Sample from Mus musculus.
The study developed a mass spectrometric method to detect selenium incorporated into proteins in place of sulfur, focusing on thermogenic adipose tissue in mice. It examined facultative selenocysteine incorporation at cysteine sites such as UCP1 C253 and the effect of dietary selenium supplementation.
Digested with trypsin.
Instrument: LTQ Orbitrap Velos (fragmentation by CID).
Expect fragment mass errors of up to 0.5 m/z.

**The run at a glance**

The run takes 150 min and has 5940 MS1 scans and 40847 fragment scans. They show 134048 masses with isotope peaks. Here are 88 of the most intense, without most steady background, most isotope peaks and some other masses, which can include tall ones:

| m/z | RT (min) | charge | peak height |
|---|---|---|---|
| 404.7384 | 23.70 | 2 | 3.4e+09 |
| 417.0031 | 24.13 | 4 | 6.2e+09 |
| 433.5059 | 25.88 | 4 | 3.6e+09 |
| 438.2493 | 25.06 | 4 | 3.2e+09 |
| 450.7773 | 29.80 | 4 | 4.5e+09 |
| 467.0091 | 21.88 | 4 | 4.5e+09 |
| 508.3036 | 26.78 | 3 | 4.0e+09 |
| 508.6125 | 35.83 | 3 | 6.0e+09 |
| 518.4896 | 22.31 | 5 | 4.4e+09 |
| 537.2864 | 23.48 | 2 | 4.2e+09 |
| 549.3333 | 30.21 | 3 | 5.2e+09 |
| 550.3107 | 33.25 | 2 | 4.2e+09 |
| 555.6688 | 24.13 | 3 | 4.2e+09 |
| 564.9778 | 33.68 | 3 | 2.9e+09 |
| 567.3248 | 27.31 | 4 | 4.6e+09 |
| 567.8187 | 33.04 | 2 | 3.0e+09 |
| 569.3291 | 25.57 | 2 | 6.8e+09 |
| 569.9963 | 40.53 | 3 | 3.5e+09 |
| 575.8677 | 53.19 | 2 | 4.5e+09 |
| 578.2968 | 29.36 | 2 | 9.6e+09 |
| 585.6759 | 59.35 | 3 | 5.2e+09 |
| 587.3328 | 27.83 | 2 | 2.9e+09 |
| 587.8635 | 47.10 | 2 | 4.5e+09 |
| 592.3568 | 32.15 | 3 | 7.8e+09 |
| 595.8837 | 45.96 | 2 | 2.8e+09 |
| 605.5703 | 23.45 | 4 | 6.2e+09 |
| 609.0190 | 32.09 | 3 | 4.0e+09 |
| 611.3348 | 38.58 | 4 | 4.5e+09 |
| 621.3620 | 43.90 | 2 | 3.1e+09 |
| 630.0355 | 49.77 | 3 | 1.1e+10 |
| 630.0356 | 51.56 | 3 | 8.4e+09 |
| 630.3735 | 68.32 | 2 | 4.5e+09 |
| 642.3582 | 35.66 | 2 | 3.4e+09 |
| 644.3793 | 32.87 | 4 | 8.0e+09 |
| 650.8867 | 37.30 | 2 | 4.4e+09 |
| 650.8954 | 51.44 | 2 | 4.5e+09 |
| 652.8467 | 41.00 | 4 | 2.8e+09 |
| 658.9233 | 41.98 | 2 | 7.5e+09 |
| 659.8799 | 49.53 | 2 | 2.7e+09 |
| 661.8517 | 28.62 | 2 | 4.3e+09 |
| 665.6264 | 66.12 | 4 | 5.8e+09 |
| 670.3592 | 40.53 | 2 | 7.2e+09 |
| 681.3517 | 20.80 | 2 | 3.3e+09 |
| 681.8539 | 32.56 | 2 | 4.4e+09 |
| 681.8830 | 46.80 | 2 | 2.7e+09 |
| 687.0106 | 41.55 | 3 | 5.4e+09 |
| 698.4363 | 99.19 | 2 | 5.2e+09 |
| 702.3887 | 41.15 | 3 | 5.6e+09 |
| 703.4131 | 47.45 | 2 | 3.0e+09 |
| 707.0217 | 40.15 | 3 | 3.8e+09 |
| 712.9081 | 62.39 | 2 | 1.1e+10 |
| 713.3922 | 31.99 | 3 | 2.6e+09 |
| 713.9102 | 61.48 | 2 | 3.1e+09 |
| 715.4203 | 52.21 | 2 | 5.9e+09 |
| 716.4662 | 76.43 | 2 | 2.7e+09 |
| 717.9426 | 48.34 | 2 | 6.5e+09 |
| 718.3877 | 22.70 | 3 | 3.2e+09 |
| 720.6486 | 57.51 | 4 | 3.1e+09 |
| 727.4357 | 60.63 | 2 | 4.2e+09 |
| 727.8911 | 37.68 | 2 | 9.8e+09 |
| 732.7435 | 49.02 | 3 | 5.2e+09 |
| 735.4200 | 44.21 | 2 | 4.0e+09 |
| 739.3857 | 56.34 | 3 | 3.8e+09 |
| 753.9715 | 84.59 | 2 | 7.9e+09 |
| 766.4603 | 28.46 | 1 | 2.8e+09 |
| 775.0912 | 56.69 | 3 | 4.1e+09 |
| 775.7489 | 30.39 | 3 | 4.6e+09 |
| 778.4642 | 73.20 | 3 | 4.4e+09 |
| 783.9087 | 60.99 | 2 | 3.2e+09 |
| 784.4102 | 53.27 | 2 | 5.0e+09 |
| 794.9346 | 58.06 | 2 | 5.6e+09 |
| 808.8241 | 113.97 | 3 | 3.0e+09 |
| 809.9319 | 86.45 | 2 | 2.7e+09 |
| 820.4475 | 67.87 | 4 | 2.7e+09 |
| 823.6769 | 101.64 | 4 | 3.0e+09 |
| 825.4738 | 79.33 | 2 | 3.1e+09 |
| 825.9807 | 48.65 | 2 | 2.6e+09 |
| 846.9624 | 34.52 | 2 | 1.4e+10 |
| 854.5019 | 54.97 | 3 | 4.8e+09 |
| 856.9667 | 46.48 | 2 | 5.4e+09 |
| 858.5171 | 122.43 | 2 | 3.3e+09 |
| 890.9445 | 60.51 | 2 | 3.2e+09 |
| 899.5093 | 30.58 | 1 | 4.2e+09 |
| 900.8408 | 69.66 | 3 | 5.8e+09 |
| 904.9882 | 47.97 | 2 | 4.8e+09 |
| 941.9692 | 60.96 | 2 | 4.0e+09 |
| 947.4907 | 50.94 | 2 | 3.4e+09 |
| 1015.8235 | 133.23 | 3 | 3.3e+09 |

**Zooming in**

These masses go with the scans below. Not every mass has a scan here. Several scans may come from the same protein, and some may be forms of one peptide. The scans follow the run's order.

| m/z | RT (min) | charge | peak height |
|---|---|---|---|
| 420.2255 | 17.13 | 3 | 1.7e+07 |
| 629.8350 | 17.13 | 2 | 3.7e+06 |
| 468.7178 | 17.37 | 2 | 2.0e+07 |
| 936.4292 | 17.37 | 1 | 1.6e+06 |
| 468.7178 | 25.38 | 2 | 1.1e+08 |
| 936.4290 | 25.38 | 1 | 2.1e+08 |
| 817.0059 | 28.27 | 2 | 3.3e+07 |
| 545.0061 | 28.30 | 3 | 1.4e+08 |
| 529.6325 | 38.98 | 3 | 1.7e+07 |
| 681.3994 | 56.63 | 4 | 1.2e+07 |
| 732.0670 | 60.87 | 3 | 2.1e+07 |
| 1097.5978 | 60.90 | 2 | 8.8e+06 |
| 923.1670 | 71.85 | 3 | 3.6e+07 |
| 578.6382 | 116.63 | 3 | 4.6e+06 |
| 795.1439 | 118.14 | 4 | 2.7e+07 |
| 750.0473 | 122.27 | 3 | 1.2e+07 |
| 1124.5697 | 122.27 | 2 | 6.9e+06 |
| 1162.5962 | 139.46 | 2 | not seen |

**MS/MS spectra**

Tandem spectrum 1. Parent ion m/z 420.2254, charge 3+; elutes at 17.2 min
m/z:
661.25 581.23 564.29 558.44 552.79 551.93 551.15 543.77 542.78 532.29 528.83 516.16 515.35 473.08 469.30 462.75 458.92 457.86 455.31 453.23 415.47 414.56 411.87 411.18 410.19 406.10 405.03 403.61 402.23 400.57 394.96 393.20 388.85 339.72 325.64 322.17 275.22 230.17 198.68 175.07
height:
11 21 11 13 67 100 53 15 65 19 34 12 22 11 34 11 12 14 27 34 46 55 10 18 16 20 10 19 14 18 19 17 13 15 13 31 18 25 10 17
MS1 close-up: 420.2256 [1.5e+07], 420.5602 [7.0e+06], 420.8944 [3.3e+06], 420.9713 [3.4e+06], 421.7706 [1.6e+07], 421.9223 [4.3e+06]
ID: (+229.16)-YREQMFR (prob. 0.99)
From: FGFR1 oncogene partner 2 homolog (Fgfr1op2, Q9CRA9)
Peaks accounted for:
ion	m/z
y1	175.07
y2	322.17
y3	453.23
y4	581.23
b1	393.20
b2 2+	275.22
b3 2+	339.72
b4 2+	403.61
b5 2+	469.30
b6 2+	542.78
b2-NH3	532.29
prec-H2O 3+	414.56

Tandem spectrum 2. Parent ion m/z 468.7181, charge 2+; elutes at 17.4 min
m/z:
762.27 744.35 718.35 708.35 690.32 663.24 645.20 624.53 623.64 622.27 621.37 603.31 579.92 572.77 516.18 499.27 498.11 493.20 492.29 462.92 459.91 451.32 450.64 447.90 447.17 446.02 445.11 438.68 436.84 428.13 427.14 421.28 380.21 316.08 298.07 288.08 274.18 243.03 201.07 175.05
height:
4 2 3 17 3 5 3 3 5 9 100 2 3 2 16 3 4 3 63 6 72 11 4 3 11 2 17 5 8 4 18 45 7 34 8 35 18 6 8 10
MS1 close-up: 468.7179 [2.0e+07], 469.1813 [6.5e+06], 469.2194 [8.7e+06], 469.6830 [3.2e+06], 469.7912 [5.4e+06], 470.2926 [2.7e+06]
ID: C(+125.05)SEAFVR (prob. 0.99)
From: Carnitine O-palmitoyltransferase 2, mitochondrial (Cpt2, P52825)
Peaks accounted for:
ion	m/z
y1	175.05
y2	274.18
y3	421.28
y4	492.29
y5	621.37
y6	708.35
b2	316.08
b3	445.11
b4	516.18
b5	663.24
b6	762.27
y5-H2O	603.31
y6-H2O	690.32
b2-H2O	298.07
b3-H2O	427.14
b4-H2O	498.11
b5-H2O	645.20
b6-H2O	744.35
a1	201.07
a2	288.08
prec-H2O 2+	459.91
b3 iso1	446.02
y4 iso1	493.20
y5 iso1	622.27

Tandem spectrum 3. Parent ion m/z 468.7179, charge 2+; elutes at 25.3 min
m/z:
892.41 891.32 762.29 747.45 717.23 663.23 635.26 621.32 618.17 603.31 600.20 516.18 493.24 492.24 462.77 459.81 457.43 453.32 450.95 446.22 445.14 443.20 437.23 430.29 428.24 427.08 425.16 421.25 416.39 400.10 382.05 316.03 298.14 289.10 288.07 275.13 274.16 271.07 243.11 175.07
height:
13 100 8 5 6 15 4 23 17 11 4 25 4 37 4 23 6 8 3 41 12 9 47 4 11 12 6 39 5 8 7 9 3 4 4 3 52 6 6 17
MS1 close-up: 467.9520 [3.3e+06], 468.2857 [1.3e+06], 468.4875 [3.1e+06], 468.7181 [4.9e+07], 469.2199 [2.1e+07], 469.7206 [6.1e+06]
The same precursor as scan 2, but 8 min later. The peaks in common include scan 2's b4, b5, b6, y1, y2, y3, y4 and y5.
ID: C(+125.05)SEAFVR (prob. 0.99)
From: Carnitine O-palmitoyltransferase 2, mitochondrial (Cpt2, P52825)
Peaks accounted for:
ion	m/z
y1	175.07
y2	274.16
y3	421.25
y4	492.24
y5	621.32
b2	316.03
b3	445.14
b4	516.18
b5	663.23
b6	762.29
y5-H2O	603.31
b2-H2O	298.14
b3-H2O	427.08
a2	288.07
a5	635.26
prec-H2O 2+	459.81
y4 iso1	493.24

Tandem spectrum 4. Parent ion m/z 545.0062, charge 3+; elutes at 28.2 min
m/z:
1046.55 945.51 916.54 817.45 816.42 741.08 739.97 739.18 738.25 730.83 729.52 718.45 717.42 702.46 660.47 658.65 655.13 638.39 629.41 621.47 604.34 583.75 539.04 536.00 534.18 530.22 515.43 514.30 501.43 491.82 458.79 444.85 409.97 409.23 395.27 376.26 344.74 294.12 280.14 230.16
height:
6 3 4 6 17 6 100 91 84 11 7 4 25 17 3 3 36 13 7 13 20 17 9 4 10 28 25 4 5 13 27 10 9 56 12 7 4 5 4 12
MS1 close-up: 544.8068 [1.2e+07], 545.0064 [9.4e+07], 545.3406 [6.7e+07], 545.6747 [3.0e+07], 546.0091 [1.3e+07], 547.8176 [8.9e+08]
ID: (+229.16)-K(+229.16)TEVLC(+125.05)K(+229.16) (prob. 0.99)
From: Carnitine O-palmitoyltransferase 2, mitochondrial (Cpt2, P52825)
Peaks accounted for:
ion	m/z
y1	376.26
y2	604.34
y3	717.42
y4	816.42
y5	945.51
y6	1046.55
b2 2+	344.74
b4	916.54
b4 2+	458.79
b6 2+	629.41
a2	660.47
y4 2+ or b3 2+	409.23
prec-H2O 3+	539.04
y3 iso1	718.45

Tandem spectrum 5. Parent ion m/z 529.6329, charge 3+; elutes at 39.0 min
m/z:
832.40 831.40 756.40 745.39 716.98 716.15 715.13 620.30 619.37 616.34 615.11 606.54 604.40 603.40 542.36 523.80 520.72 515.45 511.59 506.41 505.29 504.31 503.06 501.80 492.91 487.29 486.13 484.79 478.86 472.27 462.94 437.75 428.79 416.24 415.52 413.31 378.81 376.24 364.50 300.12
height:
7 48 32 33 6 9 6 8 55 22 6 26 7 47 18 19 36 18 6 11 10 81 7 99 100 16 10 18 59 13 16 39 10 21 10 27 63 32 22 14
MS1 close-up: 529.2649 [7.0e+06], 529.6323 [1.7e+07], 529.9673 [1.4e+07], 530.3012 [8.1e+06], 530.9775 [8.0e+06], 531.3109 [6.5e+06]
ID: (+229.16)-EFLHC(+125.05)VQK(+229.16) (prob. 0.99)
From: Carnitine O-palmitoyltransferase 2, mitochondrial (Cpt2, P52825)
Peaks accounted for:
ion	m/z
y1	376.24
y2	504.31
y3	603.40
y4	831.40
y4 2+	416.24
y5 2+	484.79
y7 2+	615.11
b2	506.41
b3	619.37
b4	756.40
b4 2+	378.81
b5 2+	492.91
b6 2+	542.36
y2-NH3	487.29
b7 2+ or y7-NH3 2+	606.54
prec-H2O 3+	523.80
y2 iso1	505.29
y3 iso1	604.40
b3 iso1	620.30
y4 iso1	832.40

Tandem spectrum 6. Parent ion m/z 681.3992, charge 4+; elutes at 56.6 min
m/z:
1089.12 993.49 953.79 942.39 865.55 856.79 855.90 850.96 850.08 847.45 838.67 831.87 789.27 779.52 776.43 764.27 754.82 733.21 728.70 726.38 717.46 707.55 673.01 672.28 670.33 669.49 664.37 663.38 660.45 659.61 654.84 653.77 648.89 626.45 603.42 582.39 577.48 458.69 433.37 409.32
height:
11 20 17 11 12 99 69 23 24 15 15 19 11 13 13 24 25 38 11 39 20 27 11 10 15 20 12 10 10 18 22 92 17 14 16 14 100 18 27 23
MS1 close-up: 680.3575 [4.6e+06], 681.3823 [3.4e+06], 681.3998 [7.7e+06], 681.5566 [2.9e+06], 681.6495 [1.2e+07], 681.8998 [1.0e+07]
ID: (+229.16)-K(+229.16)TEVLC(+125.05)K(+229.16)DFENGIGK(+229.16) (prob. 0.99)
From: Carnitine O-palmitoyltransferase 2, mitochondrial (Cpt2, P52825)
Peaks accounted for:
ion	m/z
y2	433.37
y4	603.42
y5	717.46
y7	993.49
y9 2+	733.21
y10 2+	847.45
y12 2+	953.79
b3 2+	409.32
b8 2+	865.55
b8 3+	577.48
b12 2+	1089.12
b12 3+	726.38
b13 3+	764.27
b8-H2O 2+	856.79

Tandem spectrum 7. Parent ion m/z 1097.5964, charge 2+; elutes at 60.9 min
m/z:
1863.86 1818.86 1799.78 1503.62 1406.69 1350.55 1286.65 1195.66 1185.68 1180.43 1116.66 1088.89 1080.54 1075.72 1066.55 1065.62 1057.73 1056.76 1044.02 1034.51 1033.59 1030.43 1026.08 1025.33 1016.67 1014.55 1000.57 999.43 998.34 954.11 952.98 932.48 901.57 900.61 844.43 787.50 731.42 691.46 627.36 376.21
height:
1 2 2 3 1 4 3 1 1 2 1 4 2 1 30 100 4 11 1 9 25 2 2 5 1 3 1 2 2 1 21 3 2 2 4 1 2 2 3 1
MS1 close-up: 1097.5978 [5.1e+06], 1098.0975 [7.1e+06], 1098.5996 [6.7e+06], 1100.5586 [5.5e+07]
ID: (+229.16)-TPVGFIGLGNM(+15.99)GNPM(+15.99)AK(+229.16) (prob. 0.90)
From: 3-hydroxyisobutyrate dehydrogenase, mitochondrial (Hibadh, Q99L13)
Peaks accounted for:
ion	m/z
y1	376.21
y4	691.46
y11	1350.55
y16 2+	932.48
b8	1014.55
b10	1185.68
b13	1503.62
b16	1818.86

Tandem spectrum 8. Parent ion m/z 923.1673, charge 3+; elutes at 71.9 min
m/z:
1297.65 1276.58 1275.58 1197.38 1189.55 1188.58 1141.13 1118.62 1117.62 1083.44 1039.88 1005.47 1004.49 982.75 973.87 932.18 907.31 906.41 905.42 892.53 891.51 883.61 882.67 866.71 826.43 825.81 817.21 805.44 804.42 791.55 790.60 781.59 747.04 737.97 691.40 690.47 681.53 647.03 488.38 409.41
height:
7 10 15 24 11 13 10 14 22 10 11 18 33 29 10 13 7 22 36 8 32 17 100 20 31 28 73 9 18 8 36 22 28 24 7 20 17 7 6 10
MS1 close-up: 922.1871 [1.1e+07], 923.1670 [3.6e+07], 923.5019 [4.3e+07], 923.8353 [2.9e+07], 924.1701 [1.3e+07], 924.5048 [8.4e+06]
ID: (+229.16)-K(+229.16)DDASESTSLSALVTNSDLSLR (prob. 0.99)
From: FGFR1 oncogene partner 2 homolog (Fgfr1op2, Q9CRA9)
Peaks accounted for:
ion	m/z
y7	804.42
y8	905.42
y9	1004.49
y10	1117.62
y11	1188.58
b3 2+	409.41
b8 2+	647.03
b10 2+	747.04
b11 2+	790.60
b12 2+	826.43
b13 2+	882.67
b14 2+	932.18
b15 2+	982.75
b16 2+	1039.88
b17 2+	1083.44
b19 2+	1197.38
b21 2+	1297.65
b11-H2O 2+	781.59
b9 2+ or y6	690.47
y12 or b8-NH3	1275.58
y7 iso1	805.44
y8 iso1	906.41
y9 iso1	1005.47
y10 iso1	1118.62
y11 iso1	1189.55

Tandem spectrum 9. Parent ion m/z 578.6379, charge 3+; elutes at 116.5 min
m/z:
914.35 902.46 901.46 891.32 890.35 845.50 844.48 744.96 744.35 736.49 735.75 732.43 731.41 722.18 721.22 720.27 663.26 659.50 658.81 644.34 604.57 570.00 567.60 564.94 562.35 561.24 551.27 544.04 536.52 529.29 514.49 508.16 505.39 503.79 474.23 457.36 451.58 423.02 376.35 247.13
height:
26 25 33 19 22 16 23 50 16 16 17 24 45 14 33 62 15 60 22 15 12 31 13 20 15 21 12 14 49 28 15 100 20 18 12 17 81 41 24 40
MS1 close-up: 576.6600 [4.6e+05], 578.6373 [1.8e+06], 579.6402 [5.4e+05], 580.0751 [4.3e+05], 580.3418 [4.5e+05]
ID: (+229.16)-TPVGFIGLGNMGNPM (prob. 0.90)
From: 3-hydroxyisobutyrate dehydrogenase, mitochondrial (Hibadh, Q99L13)
Peaks accounted for:
ion	m/z
y2	247.13
y6	663.26
y7	720.27
y9	890.35
b5	731.41
b6	844.48
b7	901.46
b7 2+	451.58
b8 2+	508.16
b9 2+	536.52
b11 2+	658.81
b13 2+	744.35
y7 iso1	721.22
b5 iso1	732.43
b6 iso1	845.50
b7 iso1	902.46

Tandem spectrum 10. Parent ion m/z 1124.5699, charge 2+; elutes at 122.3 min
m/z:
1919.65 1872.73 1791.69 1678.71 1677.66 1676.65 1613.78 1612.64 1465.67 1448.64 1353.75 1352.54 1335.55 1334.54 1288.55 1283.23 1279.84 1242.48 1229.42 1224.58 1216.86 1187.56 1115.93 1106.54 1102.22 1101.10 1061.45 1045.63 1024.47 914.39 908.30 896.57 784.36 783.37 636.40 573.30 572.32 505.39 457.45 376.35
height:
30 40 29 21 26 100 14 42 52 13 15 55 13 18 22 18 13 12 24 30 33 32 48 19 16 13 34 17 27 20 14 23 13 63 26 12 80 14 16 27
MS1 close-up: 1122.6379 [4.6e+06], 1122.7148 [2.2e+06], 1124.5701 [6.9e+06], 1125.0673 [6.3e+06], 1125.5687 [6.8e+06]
ID: (+229.16)-VQDC(+125.05)NFYQIFMEK(+229.16) (prob. 0.99)
From: Ubiquitin carboxyl-terminal hydrolase CYLD (Cyld, Q80TQ2)
Peaks accounted for:
ion	m/z
y1	376.35
y2	505.39
y3	636.40
y4	783.37
y6	1024.47
y7	1187.56
y9	1448.64
y10	1676.65
y11	1791.69
y12	1919.65
b2	457.45
b3	572.32
b5	914.39
b6	1061.45
b7	1224.58
b8	1352.54
b9	1465.67
b10	1612.64
b12	1872.73
y5 or y11 2+	896.57
y8 or b8-H2O	1334.54
prec-H2O 2+	1115.93
b3 iso1	573.30
y4 iso1	784.36
b10 iso1	1613.78
y10 iso1	1677.66

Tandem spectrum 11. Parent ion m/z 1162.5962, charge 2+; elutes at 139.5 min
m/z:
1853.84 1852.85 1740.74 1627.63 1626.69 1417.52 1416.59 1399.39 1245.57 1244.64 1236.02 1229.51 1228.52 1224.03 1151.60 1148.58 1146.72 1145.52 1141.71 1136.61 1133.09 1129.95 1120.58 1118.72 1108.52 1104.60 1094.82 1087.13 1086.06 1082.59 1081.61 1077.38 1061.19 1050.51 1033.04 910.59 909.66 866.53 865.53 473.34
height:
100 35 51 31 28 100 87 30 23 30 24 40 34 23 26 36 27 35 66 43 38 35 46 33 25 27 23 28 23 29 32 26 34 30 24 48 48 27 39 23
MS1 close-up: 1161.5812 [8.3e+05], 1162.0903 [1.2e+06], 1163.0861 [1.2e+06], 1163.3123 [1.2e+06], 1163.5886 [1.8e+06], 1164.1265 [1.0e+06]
ID: unidentified

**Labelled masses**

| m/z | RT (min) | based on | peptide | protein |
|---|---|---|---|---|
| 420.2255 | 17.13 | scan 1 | (+229.16)-YREQMFR | Fgfr1op2 |
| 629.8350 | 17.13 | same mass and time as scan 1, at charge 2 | (+229.16)-YREQMFR | Fgfr1op2 |
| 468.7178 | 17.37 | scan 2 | C(+125.05)SEAFVR | Cpt2 |
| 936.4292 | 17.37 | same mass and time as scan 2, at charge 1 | C(+125.05)SEAFVR | Cpt2 |
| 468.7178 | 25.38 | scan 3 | C(+125.05)SEAFVR | Cpt2 |
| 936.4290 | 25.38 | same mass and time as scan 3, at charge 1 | C(+125.05)SEAFVR | Cpt2 |
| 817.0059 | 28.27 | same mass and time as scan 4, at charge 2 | (+229.16)-K(+229.16)TEVLC(+125.05)K(+229.16) | Cpt2 |
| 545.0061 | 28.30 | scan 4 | (+229.16)-K(+229.16)TEVLC(+125.05)K(+229.16) | Cpt2 |
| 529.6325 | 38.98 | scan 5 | (+229.16)-EFLHC(+125.05)VQK(+229.16) | Cpt2 |
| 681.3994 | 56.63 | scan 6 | (+229.16)-K(+229.16)TEVLC(+125.05)K(+229.16)DFENGIGK(+229.16) | Cpt2 |
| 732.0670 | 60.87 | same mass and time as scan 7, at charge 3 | (+229.16)-TPVGFIGLGNM(+15.99)GNPM(+15.99)AK(+229.16) | Hibadh |
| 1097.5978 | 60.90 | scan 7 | (+229.16)-TPVGFIGLGNM(+15.99)GNPM(+15.99)AK(+229.16) | Hibadh |
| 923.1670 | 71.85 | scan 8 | (+229.16)-K(+229.16)DDASESTSLSALVTNSDLSLR | Fgfr1op2 |
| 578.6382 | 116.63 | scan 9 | (+229.16)-TPVGFIGLGNMGNPM | Hibadh |
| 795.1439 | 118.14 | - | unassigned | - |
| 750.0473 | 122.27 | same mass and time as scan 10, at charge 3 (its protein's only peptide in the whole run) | (+229.16)-VQDC(+125.05)NFYQIFMEK(+229.16) | Cyld (rests on one peptide) |
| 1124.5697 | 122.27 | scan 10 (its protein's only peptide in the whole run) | (+229.16)-VQDC(+125.05)NFYQIFMEK(+229.16) | Cyld (rests on one peptide) |
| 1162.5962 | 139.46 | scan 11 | unassigned | - |

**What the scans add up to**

- Scans 1 and 8: 2 peptides of FGFR1 oncogene partner 2 homolog (Fgfr1op2, Q9CRA9). These scans cover residues 104-110 and 230-251 of its 253 residues.
- Scans 2, 3, 4, 5 and 6: 4 peptides of Carnitine O-palmitoyltransferase 2, mitochondrial (Cpt2, P52825). These scans cover residues 79-93, 512-518 and 635-642 of its 658 residues.
- Scans 7 and 9: 2 peptides of 3-hydroxyisobutyrate dehydrogenase, mitochondrial (Hibadh, Q99L13). These scans cover residues 39-55 of its 335 residues.